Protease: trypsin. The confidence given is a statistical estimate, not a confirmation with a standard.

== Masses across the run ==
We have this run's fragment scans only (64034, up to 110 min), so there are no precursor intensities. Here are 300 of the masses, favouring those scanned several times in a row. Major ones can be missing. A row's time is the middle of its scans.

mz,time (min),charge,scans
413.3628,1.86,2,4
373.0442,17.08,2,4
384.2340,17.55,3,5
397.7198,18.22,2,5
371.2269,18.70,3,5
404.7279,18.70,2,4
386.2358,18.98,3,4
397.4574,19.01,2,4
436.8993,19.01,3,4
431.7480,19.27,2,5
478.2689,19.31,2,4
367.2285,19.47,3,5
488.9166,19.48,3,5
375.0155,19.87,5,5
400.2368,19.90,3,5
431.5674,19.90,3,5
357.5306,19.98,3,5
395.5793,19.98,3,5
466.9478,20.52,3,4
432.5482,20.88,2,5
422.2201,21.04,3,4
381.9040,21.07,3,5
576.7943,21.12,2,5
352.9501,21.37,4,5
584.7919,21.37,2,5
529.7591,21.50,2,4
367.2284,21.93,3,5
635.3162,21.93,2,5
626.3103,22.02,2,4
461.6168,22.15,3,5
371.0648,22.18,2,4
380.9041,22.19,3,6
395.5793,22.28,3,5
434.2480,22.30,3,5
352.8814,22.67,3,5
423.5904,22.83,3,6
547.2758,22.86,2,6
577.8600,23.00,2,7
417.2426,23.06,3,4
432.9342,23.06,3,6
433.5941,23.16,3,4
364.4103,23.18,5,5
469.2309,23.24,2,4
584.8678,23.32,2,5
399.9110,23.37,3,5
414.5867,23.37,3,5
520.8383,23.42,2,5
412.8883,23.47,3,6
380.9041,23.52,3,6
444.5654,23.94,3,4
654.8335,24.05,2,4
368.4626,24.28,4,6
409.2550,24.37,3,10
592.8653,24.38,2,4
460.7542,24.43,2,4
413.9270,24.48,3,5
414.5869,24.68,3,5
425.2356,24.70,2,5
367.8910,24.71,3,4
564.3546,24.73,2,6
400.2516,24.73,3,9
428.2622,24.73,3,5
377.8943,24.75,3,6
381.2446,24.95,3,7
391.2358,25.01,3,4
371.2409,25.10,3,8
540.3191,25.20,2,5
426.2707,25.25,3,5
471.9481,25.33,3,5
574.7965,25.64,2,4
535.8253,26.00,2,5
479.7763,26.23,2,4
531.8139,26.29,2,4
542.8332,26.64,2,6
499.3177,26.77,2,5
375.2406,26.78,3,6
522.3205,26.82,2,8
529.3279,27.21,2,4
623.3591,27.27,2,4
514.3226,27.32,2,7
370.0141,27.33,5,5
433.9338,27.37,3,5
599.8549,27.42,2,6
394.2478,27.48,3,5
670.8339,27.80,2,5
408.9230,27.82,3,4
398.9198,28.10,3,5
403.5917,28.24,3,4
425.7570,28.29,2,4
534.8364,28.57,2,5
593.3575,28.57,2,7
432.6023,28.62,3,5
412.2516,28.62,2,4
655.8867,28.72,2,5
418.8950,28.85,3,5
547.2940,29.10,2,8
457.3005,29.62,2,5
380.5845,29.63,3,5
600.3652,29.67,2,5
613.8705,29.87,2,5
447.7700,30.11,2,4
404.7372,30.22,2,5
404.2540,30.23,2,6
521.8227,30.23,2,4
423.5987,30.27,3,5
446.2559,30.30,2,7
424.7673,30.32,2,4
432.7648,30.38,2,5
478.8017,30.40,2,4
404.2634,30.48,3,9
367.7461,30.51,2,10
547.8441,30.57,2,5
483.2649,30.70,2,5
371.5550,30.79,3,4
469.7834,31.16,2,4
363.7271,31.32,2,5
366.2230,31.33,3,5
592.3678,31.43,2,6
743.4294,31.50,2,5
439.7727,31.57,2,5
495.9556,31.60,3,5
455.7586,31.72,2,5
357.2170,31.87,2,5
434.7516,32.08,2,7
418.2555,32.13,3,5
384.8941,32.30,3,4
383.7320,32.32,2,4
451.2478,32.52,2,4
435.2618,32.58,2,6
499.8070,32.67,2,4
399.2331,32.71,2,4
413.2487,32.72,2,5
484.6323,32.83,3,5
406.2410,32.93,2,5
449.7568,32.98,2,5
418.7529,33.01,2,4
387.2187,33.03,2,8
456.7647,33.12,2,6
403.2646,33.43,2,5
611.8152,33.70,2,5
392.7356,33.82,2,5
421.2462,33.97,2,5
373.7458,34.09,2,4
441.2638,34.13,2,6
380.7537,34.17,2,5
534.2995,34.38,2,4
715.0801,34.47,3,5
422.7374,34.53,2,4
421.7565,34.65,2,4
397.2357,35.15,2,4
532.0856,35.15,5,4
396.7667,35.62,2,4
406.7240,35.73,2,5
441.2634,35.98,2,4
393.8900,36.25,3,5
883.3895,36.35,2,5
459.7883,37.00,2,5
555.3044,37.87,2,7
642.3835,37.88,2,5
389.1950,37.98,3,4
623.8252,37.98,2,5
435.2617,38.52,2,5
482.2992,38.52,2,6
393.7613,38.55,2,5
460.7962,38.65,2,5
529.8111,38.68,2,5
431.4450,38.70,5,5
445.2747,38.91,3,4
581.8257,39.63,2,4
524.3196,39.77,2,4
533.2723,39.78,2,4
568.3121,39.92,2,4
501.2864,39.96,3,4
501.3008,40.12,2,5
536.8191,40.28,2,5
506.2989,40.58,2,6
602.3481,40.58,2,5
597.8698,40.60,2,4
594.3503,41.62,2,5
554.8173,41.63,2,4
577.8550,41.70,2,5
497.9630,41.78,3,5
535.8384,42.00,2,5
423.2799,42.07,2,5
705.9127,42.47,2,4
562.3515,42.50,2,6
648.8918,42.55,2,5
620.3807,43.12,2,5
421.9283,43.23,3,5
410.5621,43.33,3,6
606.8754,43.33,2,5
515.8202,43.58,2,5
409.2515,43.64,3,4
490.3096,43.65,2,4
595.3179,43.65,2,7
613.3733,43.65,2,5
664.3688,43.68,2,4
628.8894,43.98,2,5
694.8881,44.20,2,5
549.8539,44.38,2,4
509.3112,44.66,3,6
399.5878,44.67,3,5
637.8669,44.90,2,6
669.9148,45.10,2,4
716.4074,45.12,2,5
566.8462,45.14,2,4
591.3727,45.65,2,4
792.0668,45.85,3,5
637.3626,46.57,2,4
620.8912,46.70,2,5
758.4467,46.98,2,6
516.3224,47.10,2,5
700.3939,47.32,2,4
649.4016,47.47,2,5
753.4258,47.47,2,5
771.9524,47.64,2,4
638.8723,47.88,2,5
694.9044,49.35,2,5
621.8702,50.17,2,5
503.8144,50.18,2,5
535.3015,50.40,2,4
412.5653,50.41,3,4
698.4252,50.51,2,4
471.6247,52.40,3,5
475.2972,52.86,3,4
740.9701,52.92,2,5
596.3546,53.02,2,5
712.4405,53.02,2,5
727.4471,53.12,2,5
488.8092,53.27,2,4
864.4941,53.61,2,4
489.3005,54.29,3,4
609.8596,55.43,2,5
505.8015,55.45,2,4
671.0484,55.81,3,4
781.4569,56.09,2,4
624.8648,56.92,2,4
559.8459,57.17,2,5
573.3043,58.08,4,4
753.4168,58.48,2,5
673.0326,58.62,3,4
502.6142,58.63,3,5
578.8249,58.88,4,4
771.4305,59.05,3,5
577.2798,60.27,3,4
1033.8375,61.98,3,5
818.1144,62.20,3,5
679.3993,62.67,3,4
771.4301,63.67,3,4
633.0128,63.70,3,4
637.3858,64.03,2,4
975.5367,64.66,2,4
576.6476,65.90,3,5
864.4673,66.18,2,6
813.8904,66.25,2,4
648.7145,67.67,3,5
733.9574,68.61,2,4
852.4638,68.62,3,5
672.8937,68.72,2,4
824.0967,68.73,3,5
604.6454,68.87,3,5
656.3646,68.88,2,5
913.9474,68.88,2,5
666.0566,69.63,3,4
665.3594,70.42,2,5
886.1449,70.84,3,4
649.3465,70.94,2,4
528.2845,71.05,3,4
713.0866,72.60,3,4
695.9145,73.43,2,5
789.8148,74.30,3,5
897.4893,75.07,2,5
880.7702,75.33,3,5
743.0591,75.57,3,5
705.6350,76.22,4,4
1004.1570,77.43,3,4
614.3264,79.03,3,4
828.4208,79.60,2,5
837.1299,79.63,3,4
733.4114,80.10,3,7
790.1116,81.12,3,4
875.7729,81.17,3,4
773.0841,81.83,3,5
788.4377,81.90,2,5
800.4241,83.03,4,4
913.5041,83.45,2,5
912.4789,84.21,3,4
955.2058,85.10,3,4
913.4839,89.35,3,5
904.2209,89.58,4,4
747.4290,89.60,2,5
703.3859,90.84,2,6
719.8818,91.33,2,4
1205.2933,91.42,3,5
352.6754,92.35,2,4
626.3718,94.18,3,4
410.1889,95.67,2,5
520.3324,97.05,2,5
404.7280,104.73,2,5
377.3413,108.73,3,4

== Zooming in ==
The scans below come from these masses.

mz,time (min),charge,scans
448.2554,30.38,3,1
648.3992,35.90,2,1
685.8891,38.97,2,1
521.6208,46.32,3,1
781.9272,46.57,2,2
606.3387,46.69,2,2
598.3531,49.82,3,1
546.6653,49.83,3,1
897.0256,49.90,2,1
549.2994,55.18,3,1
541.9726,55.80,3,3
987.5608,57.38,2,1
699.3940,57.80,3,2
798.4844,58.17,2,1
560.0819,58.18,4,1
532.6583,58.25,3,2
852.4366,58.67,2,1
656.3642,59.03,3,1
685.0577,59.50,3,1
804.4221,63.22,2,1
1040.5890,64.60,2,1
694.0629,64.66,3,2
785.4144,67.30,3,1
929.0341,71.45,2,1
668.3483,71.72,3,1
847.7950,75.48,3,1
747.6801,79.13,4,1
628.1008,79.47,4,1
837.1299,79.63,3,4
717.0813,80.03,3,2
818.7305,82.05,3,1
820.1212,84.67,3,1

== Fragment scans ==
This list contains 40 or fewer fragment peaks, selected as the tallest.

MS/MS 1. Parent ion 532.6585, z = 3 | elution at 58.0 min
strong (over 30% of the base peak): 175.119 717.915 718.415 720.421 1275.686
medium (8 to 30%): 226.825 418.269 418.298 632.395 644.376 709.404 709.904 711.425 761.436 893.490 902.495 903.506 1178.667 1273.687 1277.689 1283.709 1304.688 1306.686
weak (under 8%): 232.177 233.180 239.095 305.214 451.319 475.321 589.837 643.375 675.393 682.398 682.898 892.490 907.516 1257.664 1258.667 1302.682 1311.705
Plausible peptides:
1. (+304.21)-LDVEIK(+304.21)DR (secure)
Ion assignments: 175.119 is y1, 305.214 is tag ion, 418.269 is y4(2+), 418.298 is b1, 589.837 is y7(2+), 632.395 is b3, 711.425 is b7(2+), 761.436 is b4, 1178.667 is y7

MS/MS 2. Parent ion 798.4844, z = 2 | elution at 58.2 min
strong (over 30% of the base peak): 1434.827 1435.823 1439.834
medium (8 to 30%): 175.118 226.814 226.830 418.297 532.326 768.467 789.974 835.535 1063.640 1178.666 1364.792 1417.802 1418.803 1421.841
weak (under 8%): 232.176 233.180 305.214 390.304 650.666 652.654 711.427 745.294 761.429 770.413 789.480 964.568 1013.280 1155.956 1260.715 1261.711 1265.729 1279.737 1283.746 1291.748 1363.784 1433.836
The same neutral mass as scan 1, at another charge and at about the same time. Recurring here: that scan's b1, b4, b7(2+), y1 and y7.
Plausible peptides:
1. (+304.21)-LDVEIK(+304.21)DR (secure)
Ion assignments: 175.118 is y1, 305.214 is tag ion, 390.304 is a1, 418.297 is b1, 532.326 is y6(2+), 711.427 is b7(2+), 761.429 is b4, 789.480 is precursor-H2O(2+), 789.974 is precursor-NH3(2+), 835.535 is y4, 964.568 is y5, 1063.640 is y6, 1178.666 is y7, 1421.841 is b7

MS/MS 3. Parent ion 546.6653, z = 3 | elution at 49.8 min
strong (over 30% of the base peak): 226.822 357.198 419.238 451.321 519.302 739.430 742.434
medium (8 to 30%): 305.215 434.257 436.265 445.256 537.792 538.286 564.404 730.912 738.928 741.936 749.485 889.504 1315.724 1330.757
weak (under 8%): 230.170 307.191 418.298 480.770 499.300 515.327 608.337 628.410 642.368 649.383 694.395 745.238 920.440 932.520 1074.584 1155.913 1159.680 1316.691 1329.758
Plausible peptides:
1. (+304.21)-RALEDANLK(+304.21) (favoured)
Ion assignments: 305.215 is tag ion, 445.256 is b5(2+), 451.321 is y1, 480.770 is b6(2+), 515.327 is b2-NH3, 537.792 is b7(2+), 564.404 is y2, 628.410 is b3-NH3, 749.485 is y4, 889.504 is b5, 1074.584 is b7

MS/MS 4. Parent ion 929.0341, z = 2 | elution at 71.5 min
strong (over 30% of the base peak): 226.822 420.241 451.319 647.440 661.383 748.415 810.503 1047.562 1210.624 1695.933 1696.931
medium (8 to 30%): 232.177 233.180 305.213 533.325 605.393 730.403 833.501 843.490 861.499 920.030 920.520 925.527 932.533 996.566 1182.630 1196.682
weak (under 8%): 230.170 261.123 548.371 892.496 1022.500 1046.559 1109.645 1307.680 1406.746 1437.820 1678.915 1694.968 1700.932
Plausible peptides:
1. (+304.21)-DLQSIADYPVK(+304.21) (secure)
Ion assignments: 261.123 is int. YP, 305.213 is tag ion, 420.241 is b1, 451.319 is y1, 533.325 is b2, 647.440 is y3, 661.383 is b3, 730.403 is b4-H2O, 748.415 is b4, 810.503 is y4, 833.501 is a5, 843.490 is b5-H2O, 861.499 is b5, 920.030 is precursor-H2O(2+), 920.520 is precursor-NH3(2+), 925.527 is y5, 932.533 is b6, 996.566 is y6, 1047.562 is b7, 1109.645 is y7, 1182.630 is a8, 1196.682 is y8, 1210.624 is b8, 1307.680 is b9, 1406.746 is b10, 1437.820 is y10

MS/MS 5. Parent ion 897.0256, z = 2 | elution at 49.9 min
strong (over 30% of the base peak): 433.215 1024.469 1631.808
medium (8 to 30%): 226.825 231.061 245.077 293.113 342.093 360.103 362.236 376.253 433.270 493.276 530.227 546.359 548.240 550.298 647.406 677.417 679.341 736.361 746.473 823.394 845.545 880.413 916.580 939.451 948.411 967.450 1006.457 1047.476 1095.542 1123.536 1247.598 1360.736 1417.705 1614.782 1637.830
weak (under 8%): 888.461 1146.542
Plausible peptides:
1. (+304.21)-GGGQIVAAGTPEK(+304.21) (uncertain)
Ion assignments: 362.236 is b1, 677.417 is y3
Another precursor seems to contribute: (+304.21)-GMGEGSGSGVEDDEY (2+), giving 493.276 is b2, 550.298 is b3, 679.341 is b4, 736.361 is b5, 823.394 is b6, 880.413 is b7, 967.450 is b8, 1024.469 is b9, 1123.536 is b10

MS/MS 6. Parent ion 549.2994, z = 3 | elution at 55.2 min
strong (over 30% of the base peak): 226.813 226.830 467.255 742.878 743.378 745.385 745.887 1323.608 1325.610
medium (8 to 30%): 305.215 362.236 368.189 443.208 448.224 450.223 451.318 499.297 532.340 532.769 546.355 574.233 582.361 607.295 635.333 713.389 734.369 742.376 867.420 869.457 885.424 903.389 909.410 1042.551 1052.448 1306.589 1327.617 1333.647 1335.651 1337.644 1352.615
Plausible peptides:
1. (+304.21)-GHVDLTDMK(+304.21), carrying a sodium ion in place of a proton (+21.982 Da) at an undetermined site (probable)
Ion assignments: 305.215 is tag ion, 362.236 is b1, 451.318 is y1, 467.255 is y5(2+), 499.297 is b2, 532.769 is b7(2+), 582.361 is y2, 713.389 is b4

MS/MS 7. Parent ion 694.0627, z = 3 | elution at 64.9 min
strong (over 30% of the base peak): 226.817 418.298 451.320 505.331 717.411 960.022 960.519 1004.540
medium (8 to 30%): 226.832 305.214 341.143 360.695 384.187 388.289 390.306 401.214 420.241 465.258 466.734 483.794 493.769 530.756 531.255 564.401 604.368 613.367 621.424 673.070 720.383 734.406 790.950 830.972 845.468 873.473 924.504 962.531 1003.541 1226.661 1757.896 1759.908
Plausible peptides:
1. (+304.21)-DNK(+304.21)LQMELVPER (secure)
Ion assignments: 305.214 is tag ion, 384.187 is y3-NH3, 401.214 is y3, 420.241 is b1, 483.794 is b3(2+), 604.368 is b5(2+), 613.367 is y5, 734.406 is b7(2+), 790.950 is b8(2+), 830.972 is y11(2+)

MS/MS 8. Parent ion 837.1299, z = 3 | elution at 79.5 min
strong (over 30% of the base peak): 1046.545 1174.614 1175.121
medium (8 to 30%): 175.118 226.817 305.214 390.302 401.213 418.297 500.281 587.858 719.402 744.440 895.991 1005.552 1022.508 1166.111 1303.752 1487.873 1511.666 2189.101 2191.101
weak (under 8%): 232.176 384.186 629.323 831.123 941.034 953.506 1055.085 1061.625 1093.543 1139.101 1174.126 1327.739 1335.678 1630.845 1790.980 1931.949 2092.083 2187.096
Plausible peptides:
1. (+304.21)-IWDSTDALELK(+304.21)EVPER (secure)
Ion assignments: 175.118 is y1, 305.214 is tag ion, 384.186 is y3-NH3, 390.302 is a1, 401.213 is y3, 418.297 is b1, 500.281 is y4, 587.858 is y7(2+), 629.323 is y5, 719.402 is b3, 744.440 is y10(2+), 831.123 is precursor-H2O(3+), 895.991 is y13(2+), 941.034 is b11(2+), 953.506 is y14(2+), 1005.552 is b12(2+), 1022.508 is b6, 1046.545 is y15(2+), 1055.085 is b13(2+), 1061.625 is y6, 1093.543 is b7, 1303.752 is y8, 1335.678 is b9, 1487.873 is y10, 1790.980 is y13, 2092.083 is y15

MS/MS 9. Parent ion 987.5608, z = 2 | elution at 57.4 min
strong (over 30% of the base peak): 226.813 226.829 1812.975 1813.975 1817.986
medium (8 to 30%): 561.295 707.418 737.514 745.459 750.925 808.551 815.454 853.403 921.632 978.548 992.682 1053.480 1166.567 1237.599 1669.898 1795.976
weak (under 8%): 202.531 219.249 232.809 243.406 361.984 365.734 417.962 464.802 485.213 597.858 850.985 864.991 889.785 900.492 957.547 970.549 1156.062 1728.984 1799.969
Plausible peptides:
1. (+304.21)-K(+304.21)AIAEYESEVAR (secure)
Ion assignments: 561.295 is y5, 707.418 is b7(2+), 737.514 is b1, 750.925 is b8(2+), 808.551 is b2, 815.454 is b9(2+), 853.403 is y7, 864.991 is b10(2+), 900.492 is b11(2+), 921.632 is b3, 978.548 is precursor-H2O(2+), 992.682 is b4, 1053.480 is y9, 1166.567 is y10, 1237.599 is y11, 1728.984 is b10, 1799.969 is b11

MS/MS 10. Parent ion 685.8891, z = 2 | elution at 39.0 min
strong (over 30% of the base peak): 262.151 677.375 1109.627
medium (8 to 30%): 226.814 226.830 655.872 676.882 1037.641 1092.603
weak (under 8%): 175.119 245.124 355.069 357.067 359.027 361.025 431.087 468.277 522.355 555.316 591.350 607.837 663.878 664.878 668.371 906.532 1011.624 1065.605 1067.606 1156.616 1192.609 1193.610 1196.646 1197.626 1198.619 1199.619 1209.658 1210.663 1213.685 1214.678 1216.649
Plausible peptides:
1. (+304.21)-YRVTVADSR (probable)
Ion assignments: 175.119 is y1, 245.124 is y2-NH3, 262.151 is y2, 468.277 is b1, 555.316 is b7(2+), 676.882 is precursor-H2O(2+), 677.375 is precursor-NH3(2+), 906.532 is b5-NH3, 1092.603 is b7-NH3, 1109.627 is b7

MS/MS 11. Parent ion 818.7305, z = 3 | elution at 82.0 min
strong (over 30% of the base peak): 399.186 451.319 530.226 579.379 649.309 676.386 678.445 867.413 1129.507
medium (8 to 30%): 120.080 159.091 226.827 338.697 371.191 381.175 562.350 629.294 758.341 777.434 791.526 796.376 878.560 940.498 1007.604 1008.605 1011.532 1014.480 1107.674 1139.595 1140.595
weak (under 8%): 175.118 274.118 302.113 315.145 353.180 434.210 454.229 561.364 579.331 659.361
Plausible peptides:
1. (+304.21)-DNDFAFDWQAYTPPVAHR (secure)
Ion assignments: 120.080 is immonium F, 159.091 is immonium W, 175.118 is y1, 274.118 is int. DW-CO, 302.113 is int. DW, 315.145 is int. WQ, 338.697 is y6(2+), 579.331 is y5, 649.309 is b3, 659.361 is y6-NH3, 676.386 is y6, 777.434 is y7, 796.376 is b4, 867.413 is b5, 940.498 is y8, 1011.532 is y9, 1014.480 is b6, 1129.507 is b7, 1139.595 is y10, 1140.595 is y10 isotope

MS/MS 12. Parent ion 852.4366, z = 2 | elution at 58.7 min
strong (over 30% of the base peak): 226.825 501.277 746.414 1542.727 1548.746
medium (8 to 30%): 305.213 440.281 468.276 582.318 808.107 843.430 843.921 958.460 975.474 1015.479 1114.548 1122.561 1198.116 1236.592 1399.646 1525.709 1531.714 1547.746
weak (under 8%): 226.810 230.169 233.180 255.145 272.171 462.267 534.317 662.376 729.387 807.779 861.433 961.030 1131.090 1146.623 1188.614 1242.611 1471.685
Plausible peptides:
1. (+304.21)-YNFNDGVQISSR (secure)
Ion assignments: 305.213 is tag ion, 440.281 is a1, 462.267 is y4, 468.276 is b1, 582.318 is b2, 729.387 is b3, 746.414 is y7, 843.430 is b4, 843.921 is precursor-NH3(2+), 861.433 is y8, 958.460 is b5, 975.474 is y9, 1015.479 is b6, 1114.548 is b7, 1122.561 is y10, 1236.592 is y11, 1242.611 is b8

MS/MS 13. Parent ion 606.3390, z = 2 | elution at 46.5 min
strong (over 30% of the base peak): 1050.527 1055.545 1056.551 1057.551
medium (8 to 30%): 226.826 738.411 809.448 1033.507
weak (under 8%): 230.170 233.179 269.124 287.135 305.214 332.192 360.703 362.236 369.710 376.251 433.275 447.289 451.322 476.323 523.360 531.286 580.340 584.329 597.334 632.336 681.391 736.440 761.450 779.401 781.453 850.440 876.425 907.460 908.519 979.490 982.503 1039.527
Plausible peptides:
1. (+304.21)-GAFTGAVER (secure)
Ion assignments: 287.135 is y2-NH3, 305.214 is tag ion, 362.236 is b1, 433.275 is b2, 531.286 is y5, 580.340 is b3, 597.334 is precursor-H2O(2+), 632.336 is y6, 681.391 is b4, 738.411 is b5, 779.401 is y7, 781.453 is a6, 809.448 is b6, 850.440 is y8, 908.519 is b7

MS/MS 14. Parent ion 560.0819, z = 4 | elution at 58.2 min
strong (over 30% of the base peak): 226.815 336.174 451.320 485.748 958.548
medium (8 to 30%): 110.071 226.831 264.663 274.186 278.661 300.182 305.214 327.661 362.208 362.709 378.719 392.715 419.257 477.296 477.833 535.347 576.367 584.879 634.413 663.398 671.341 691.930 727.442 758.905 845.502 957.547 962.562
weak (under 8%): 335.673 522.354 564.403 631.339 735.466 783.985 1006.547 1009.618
Plausible peptides:
1. (+304.21)-NHDIADVVDK(+304.21)AK(+304.21) (secure)
Ion assignments: 110.071 is immonium H, 278.661 is b2(2+), 305.214 is tag ion, 327.661 is b3-NH3(2+), 336.174 is b3(2+), 392.715 is b4(2+), 419.257 is b1, 451.320 is y1, 477.833 is y3(2+), 485.748 is b6(2+), 522.354 is y2, 535.347 is y4(2+), 576.367 is y5-NH3(2+), 584.879 is y5(2+), 634.413 is y6(2+), 671.341 is b3, 691.930 is y7(2+), 727.442 is y8(2+), 783.985 is y9(2+)

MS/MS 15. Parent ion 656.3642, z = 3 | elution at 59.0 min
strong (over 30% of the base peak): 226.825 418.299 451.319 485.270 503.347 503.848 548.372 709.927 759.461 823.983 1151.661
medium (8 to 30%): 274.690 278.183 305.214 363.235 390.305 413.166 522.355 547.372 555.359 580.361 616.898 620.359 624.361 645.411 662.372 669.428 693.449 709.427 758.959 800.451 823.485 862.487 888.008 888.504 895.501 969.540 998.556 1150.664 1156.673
Plausible peptides:
1. (+304.21)-LHLGEDPTGYEK(+304.21) (secure)
Ion assignments: 278.183 is b2(2+), 305.214 is tag ion, 363.235 is b4(2+), 390.305 is a1, 418.299 is b1, 451.319 is y1, 485.270 is b6(2+), 555.359 is b2, 580.361 is y2, 800.451 is y4, 969.540 is b6, 998.556 is y6

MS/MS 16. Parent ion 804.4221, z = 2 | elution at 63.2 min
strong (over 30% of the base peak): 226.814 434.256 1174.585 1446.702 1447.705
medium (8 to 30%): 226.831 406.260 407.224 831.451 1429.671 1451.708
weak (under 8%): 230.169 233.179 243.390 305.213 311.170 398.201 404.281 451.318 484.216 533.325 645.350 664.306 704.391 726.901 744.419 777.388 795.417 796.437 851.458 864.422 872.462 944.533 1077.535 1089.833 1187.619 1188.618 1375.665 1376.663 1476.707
Plausible peptides:
1. (+304.21)-EPNVSIYYYR (secure)
Ion assignments: 305.213 is tag ion, 311.170 is int. PNV, 398.201 is int. PNVS, 406.260 is a1, 434.256 is b1, 484.216 is y3-NH3, 645.350 is b3, 664.306 is y4, 744.419 is b4, 777.388 is y5, 795.417 is precursor-H2O(2+), 831.451 is b5, 864.422 is y6, 944.533 is b6, 1077.535 is y8, 1174.585 is y9

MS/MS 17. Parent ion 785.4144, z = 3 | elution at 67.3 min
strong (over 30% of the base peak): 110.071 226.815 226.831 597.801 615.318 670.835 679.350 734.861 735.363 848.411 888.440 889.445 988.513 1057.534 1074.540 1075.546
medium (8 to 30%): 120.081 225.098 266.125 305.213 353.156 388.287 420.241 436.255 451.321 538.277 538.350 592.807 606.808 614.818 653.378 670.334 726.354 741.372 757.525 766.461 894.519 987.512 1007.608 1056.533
Plausible peptides:
1. (+304.21)-MPDAEFQSHIQLDSK(+304.21) (secure)
Ion assignments: 110.071 is immonium H, 120.081 is immonium F, 305.213 is tag ion, 353.156 is int. QSH, 436.255 is b1, 451.321 is y1, 538.350 is y2, 653.378 is y3, 766.461 is y4, 848.411 is b5, 894.519 is y5, 1007.608 is y6

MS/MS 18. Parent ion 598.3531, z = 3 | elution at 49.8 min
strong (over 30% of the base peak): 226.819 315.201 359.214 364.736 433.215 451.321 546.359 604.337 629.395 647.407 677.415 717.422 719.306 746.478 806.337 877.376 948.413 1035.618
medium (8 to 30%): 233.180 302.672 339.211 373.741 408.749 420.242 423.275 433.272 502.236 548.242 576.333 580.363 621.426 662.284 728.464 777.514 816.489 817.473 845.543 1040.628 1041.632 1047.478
Plausible peptides:
1. (+304.21)-GGGQIVAAGTPEK(+304.21) (secure)
Ion assignments: 339.211 is y3(2+), 451.321 is y1, 580.363 is y2, 604.337 is b4, 677.415 is y3, 717.422 is b5, 816.489 is b6, 817.473 is y5-H2O

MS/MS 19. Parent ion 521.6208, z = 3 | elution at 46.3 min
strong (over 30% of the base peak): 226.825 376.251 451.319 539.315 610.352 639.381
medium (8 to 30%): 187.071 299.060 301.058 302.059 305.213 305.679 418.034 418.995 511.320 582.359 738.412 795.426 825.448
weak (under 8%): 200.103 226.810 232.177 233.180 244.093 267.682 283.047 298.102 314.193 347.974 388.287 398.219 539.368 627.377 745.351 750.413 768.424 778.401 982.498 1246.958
Plausible peptides:
1. (+304.21)-AYAQGEGMK(+304.21) (secure)
Ion assignments: 187.071 is int. GE, 200.103 is int. AQ, 244.093 is int. GEG, 305.213 is tag ion, 376.251 is b1, 451.319 is y1, 511.320 is a2, 539.315 is b2, 582.359 is y2, 610.352 is b3, 639.381 is y3, 738.412 is b4, 750.413 is y4-H2O, 768.424 is y4, 778.401 is b5-NH3, 795.426 is b5, 825.448 is y5

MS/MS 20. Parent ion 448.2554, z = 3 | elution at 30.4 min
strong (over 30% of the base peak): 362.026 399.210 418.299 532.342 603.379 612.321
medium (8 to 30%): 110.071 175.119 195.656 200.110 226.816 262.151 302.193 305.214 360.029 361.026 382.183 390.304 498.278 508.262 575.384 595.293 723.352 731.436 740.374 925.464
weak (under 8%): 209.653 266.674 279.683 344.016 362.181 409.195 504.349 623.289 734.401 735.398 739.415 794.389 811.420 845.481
Plausible peptides:
1. (+304.21)-INAQNVHSR (secure)
Ion assignments: 110.071 is immonium H, 175.119 is y1, 200.110 is y3(2+), 262.151 is y2, 305.214 is tag ion, 362.181 is y6-NH3(2+), 382.183 is y3-NH3, 390.304 is a1, 399.210 is y3, 418.299 is b1, 498.278 is y4, 504.349 is a2, 532.342 is b2, 575.384 is a3, 595.293 is y5-NH3, 603.379 is b3, 612.321 is y5, 723.352 is y6-NH3, 731.436 is b4, 740.374 is y6, 794.389 is y7-NH3, 811.420 is y7, 845.481 is b5, 925.464 is y8

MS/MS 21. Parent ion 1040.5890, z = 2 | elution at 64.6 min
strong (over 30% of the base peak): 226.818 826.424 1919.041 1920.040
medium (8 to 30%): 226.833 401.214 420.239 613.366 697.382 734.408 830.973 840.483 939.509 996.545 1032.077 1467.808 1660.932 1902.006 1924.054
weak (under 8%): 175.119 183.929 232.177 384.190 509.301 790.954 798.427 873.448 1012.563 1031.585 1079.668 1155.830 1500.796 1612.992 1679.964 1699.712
The same neutral mass as scan 7, in a different charge state and at about the same time. Shared peaks include scan 7's b1, b7(2+), b8(2+), y3, y5 and y11(2+).
Plausible peptides:
1. (+304.21)-DNK(+304.21)LQMELVPER (secure)
Ion assignments: 175.119 is y1, 384.190 is y3-NH3, 401.214 is y3, 420.239 is b1, 613.366 is y5, 734.408 is b7(2+), 790.954 is b8(2+), 830.973 is y11(2+), 840.483 is b9(2+), 873.448 is y7, 1031.585 is precursor-H2O(2+), 1032.077 is precursor-NH3(2+), 1079.668 is b4, 1467.808 is b7, 1660.932 is y11, 1679.964 is b9

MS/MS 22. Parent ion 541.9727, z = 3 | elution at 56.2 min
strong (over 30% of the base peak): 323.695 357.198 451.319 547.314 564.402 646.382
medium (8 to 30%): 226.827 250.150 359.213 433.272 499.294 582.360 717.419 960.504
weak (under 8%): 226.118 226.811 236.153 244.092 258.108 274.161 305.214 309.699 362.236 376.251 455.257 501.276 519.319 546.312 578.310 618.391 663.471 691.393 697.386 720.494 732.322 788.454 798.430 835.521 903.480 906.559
Relative to scan 6, the neutral mass is about 21.98 Da lighter. Shared peaks include that scan's b1, b2, y1 and y2.
Plausible peptides:
1. (+304.21)-GHVDLTDMK(+304.21) (secure)
Ion assignments: 250.150 is b2(2+), 305.214 is tag ion, 357.198 is b4(2+), 362.236 is b1, 451.319 is y1, 455.257 is b6-H2O(2+), 499.294 is b2, 582.360 is y2, 697.386 is y3, 798.430 is y4
Another precursor seems to contribute: (+304.21)-AGNVAADGVIK(+304.21) (3+), giving 433.272 is b2, 547.314 is b3, 564.402 is y2, 646.382 is b4, 663.471 is y3, 717.419 is b5, 720.494 is y4, 788.454 is b6, 835.521 is y5, 903.480 is b7, 906.559 is y6, 960.504 is b8

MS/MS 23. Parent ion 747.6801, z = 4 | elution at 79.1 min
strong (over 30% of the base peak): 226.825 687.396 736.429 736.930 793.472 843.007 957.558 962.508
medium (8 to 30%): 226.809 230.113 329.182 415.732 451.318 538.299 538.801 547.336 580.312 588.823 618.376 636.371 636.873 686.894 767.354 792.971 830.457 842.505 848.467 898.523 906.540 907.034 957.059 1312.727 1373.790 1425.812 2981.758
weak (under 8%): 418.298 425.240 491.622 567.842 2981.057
Plausible peptides:
1. (+304.21)-ELAETNITQVIVTHEVEVARK(+304.21) (secure)
Ion assignments: 226.825 is y3(3+), 230.113 is int. TQ, 329.182 is int. TNI, 451.318 is y1, 547.336 is b2, 567.842 is y7(2+), 618.376 is b3, 636.371 is y8(2+), 636.873 is y8(2+) isotope, 686.894 is y9(2+), 736.429 is y10(2+), 736.930 is y10(2+) isotope, 792.971 is y11(2+), 830.457 is b5-H2O, 842.505 is y12(2+), 848.467 is b5, 906.540 is y13(2+), 907.034 is y13(2+) isotope, 957.059 is y14(2+), 957.558 is y14(2+) isotope, 962.508 is b6

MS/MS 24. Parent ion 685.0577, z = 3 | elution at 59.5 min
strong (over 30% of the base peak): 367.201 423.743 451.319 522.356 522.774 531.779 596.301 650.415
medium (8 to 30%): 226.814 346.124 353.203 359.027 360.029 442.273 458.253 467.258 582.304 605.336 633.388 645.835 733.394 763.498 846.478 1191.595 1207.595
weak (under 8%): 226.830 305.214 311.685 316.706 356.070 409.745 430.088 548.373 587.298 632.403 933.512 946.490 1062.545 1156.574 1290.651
Plausible peptides:
1. (+304.21)-HYQLSEEVIQAK(+304.21) (secure)
Ion assignments: 305.214 is tag ion, 346.124 is int. SEE, 367.201 is b3(2+), 423.743 is b4(2+), 442.273 is b1, 451.319 is y1, 458.253 is b5-H2O(2+), 467.258 is b5(2+), 522.356 is y2, 522.774 is b6-H2O(2+), 531.779 is b6(2+), 587.298 is b7-H2O(2+), 596.301 is b7(2+), 605.336 is b2, 632.403 is y3-H2O, 633.388 is y3-NH3, 645.835 is b8(2+), 650.415 is y3, 733.394 is b3, 763.498 is y4, 846.478 is b4, 933.512 is b5, 1062.545 is b6, 1191.595 is b7

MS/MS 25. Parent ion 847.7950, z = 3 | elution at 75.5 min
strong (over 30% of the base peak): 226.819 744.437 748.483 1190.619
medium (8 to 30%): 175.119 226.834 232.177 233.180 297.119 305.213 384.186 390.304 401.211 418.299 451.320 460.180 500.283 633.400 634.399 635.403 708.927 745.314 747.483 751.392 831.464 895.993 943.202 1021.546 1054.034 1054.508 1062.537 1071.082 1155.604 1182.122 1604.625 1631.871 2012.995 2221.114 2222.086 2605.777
Plausible peptides:
1. (+304.21)-IW(+31.99)DSTDALELK(+304.21)EVPER (uncertain)
Ion assignments: 175.119 is y1, 305.213 is tag ion, 384.186 is y3-NH3, 390.304 is a1, 401.211 is y3, 418.299 is b1, 500.283 is y4, 708.927 is y9(2+), 744.437 is y10(2+), 751.392 is b3, 895.993 is y13(2+), 1021.546 is b12(2+), 1054.034 is y15-NH3(2+), 1054.508 is b6, 1062.537 is y15(2+), 1071.082 is b13(2+)

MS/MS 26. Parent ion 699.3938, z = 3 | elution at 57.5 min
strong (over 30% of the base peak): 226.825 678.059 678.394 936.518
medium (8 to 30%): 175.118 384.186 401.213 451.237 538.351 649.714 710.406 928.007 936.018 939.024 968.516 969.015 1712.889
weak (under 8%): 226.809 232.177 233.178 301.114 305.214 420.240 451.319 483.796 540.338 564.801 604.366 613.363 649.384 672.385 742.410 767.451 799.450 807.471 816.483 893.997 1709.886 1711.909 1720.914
Compared with scan 7, the neutral mass is about 15.99 Da heavier. The peaks in common include that scan's b1, b3(2+), b5(2+), y3 and y5.
Plausible peptides:
1. (+304.21)-DNK(+304.21)LQM(+15.99)ELVPER (probable)
Ion assignments: 175.118 is y1, 305.214 is tag ion, 384.186 is y3-NH3, 401.213 is y3, 420.240 is b1, 483.796 is b3(2+), 540.338 is b4(2+), 604.366 is b5(2+), 613.363 is y5, 678.059 is precursor-CH4SO(3+), 678.394 is precursor-CH4SO(3+) isotope, 742.410 is y6

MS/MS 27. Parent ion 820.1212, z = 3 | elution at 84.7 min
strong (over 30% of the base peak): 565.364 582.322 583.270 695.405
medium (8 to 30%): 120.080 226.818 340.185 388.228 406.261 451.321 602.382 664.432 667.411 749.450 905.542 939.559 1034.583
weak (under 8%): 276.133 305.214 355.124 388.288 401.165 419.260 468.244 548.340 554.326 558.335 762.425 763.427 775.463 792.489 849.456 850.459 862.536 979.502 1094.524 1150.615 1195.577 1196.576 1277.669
Plausible peptides:
1. (+304.21)-NYIPLEQDLEFQVNK(+304.21) (secure)
Ion assignments: 120.080 is immonium F, 276.133 is int. FQ, 305.214 is tag ion, 340.185 is int. PLE, 419.260 is b1, 451.321 is y1, 468.244 is int. PLEQ, 548.340 is y2-NH3, 554.326 is a2, 565.364 is y2, 582.322 is b2, 583.270 is int. PLEQD, 664.432 is y3, 667.411 is a3, 695.405 is b3, 775.463 is y4-NH3, 792.489 is y4, 905.542 is b5, 939.559 is y5, 1034.583 is b6, 1277.669 is b8

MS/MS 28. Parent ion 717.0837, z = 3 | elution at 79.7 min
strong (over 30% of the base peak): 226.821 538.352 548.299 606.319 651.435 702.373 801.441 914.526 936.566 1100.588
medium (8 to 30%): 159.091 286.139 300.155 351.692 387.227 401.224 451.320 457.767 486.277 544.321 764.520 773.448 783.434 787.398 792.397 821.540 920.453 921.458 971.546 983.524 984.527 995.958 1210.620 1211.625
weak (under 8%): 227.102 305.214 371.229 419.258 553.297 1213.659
Plausible peptides:
1. (+304.21)-NEPGVLGEIN(+0.98)GLISK(+304.21) (secure)
Ion assignments: 227.102 is int. EP, 286.139 is int. IN(+0.98)G, 300.155 is int. LGE, 305.214 is tag ion, 371.229 is int. GLIS, 419.258 is b1, 451.320 is y1, 538.352 is y2, 548.299 is b2, 553.297 is int. PGVLGE, 651.435 is y3, 702.373 is b4, 764.520 is y4, 773.448 is a5, 783.434 is b5-H2O, 801.441 is b5, 821.540 is y5, 914.526 is b6, 936.566 is y6, 971.546 is b7, 1100.588 is b8

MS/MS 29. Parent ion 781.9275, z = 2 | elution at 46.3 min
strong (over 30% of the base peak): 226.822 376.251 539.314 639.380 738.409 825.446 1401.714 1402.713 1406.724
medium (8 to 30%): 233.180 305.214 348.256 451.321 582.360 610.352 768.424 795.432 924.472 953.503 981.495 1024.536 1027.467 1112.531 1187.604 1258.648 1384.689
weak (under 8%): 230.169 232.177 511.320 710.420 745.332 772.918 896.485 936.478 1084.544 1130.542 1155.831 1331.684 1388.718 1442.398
Same neutral mass as scan 19, in a different charge state and at about the same time. Recurring here: scan 19's b3, b4, b5, y1, y2, y3, y4 and y5.
Plausible peptides:
1. (+304.21)-AYAQGEGMK(+304.21) (secure)
Ion assignments: 305.214 is tag ion, 348.256 is a1, 376.251 is b1, 451.321 is y1, 511.320 is a2, 539.314 is b2, 582.360 is y2, 610.352 is b3, 639.380 is y3, 710.420 is a4, 738.409 is b4, 768.424 is y4, 772.918 is precursor-H2O(2+), 795.432 is b5, 825.446 is y5, 896.485 is a6, 924.472 is b6, 936.478 is y6-NH3, 953.503 is y6, 981.495 is b7, 1024.536 is y7, 1084.544 is a8, 1112.531 is b8, 1187.604 is y8

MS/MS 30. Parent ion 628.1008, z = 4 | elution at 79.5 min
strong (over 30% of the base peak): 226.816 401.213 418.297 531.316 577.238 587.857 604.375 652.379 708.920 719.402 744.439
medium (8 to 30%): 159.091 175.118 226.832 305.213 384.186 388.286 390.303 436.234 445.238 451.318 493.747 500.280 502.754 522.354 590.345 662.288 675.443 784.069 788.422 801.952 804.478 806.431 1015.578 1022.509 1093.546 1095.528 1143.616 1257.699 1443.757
The same neutral mass as scan 8, in a different charge state and at about the same time. Recurring here: that scan's b3, b6, b7, y1, y3, y4, y7(2+) and y10(2+).
Plausible peptides:
1. (+304.21)-IWDSTDALELK(+304.21)EVPER (secure)
Ion assignments: 159.091 is immonium W, 175.118 is y1, 305.213 is tag ion, 384.186 is y3-NH3, 390.303 is a1, 401.213 is y3, 418.297 is b1, 500.280 is y4, 531.316 is y6(2+), 587.857 is y7(2+), 604.375 is b2, 652.379 is y8(2+), 708.920 is y9(2+), 719.402 is b3, 744.439 is y10(2+), 788.422 is b4-H2O, 801.952 is y11(2+), 804.478 is int. ELK(+304.21)E, 806.431 is b4, 1022.509 is b6, 1093.546 is b7

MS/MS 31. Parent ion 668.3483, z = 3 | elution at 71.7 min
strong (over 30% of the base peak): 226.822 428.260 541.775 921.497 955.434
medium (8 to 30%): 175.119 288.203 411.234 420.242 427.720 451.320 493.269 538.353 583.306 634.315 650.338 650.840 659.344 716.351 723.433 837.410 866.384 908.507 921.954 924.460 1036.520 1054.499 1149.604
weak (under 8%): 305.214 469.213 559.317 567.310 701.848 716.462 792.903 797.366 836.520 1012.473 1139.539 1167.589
Plausible peptides:
1. (+304.21)-DRYDLN(+0.98)GQYWLVR (secure)
Ion assignments: 175.119 is y1, 305.214 is tag ion, 420.242 is b1, 427.720 is b4(2+), 541.775 is b6(2+), 559.317 is b2-NH3, 634.315 is b8(2+), 837.410 is b4-NH3, 921.497 is y7, 1036.520 is y8, 1149.604 is y9

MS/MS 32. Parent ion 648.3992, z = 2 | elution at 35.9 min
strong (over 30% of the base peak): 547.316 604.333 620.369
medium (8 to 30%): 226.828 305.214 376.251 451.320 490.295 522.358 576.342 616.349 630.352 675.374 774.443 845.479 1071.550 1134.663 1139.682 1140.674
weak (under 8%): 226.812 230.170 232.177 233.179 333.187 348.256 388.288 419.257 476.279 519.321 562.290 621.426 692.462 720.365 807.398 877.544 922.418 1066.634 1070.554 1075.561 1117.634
Plausible peptides:
1. (+304.21)-NGQAVAK(+304.21) (secure)
Ion assignments: 305.214 is tag ion, 419.257 is b1, 451.320 is y1, 476.279 is b2, 522.358 is y2, 576.342 is a3, 604.333 is b3, 621.426 is y3, 675.374 is b4, 692.462 is y4, 774.443 is b5, 845.479 is b6, 877.544 is y6

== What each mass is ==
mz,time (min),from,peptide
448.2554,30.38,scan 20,(+304.21)-INAQNVHSR
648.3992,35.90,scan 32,(+304.21)-NGQAVAK(+304.21)
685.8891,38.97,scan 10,(+304.21)-YRVTVADSR
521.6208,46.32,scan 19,(+304.21)-AYAQGEGMK(+304.21)
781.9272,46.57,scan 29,(+304.21)-AYAQGEGMK(+304.21)
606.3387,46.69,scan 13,(+304.21)-GAFTGAVER
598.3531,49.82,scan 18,(+304.21)-GGGQIVAAGTPEK(+304.21)
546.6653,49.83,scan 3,(+304.21)-RALEDANLK(+304.21) (uncertain)
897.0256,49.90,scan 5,(+304.21)-GGGQIVAAGTPEK(+304.21) (uncertain)
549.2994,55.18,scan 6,(+304.21)-GHVDLTDMK(+304.21) with a sodium ion in place of a proton (+21.982 Da) (unlocalised)
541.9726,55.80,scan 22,(+304.21)-GHVDLTDMK(+304.21)
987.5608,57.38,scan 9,(+304.21)-K(+304.21)AIAEYESEVAR
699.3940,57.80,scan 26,(+304.21)-DNK(+304.21)LQM(+15.99)ELVPER
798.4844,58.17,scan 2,(+304.21)-LDVEIK(+304.21)DR
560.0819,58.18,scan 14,(+304.21)-NHDIADVVDK(+304.21)AK(+304.21)
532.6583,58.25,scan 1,(+304.21)-LDVEIK(+304.21)DR
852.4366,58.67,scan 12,(+304.21)-YNFNDGVQISSR
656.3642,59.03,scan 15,(+304.21)-LHLGEDPTGYEK(+304.21)
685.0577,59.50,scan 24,(+304.21)-HYQLSEEVIQAK(+304.21)
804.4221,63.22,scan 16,(+304.21)-EPNVSIYYYR
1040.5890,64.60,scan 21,(+304.21)-DNK(+304.21)LQMELVPER
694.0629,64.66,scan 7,(+304.21)-DNK(+304.21)LQMELVPER
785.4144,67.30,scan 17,(+304.21)-MPDAEFQSHIQLDSK(+304.21)
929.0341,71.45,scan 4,(+304.21)-DLQSIADYPVK(+304.21)
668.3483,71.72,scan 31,(+304.21)-DRYDLN(+0.98)GQYWLVR
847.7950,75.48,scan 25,(+304.21)-IW(+31.99)DSTDALELK(+304.21)EVPER (only a guess)
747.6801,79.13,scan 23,(+304.21)-ELAETNITQVIVTHEVEVARK(+304.21)
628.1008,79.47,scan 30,(+304.21)-IWDSTDALELK(+304.21)EVPER
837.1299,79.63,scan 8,(+304.21)-IWDSTDALELK(+304.21)EVPER
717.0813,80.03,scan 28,(+304.21)-NEPGVLGEIN(+0.98)GLISK(+304.21)
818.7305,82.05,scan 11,(+304.21)-DNDFAFDWQAYTPPVAHR
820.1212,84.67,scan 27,(+304.21)-NYIPLEQDLEFQVNK(+304.21)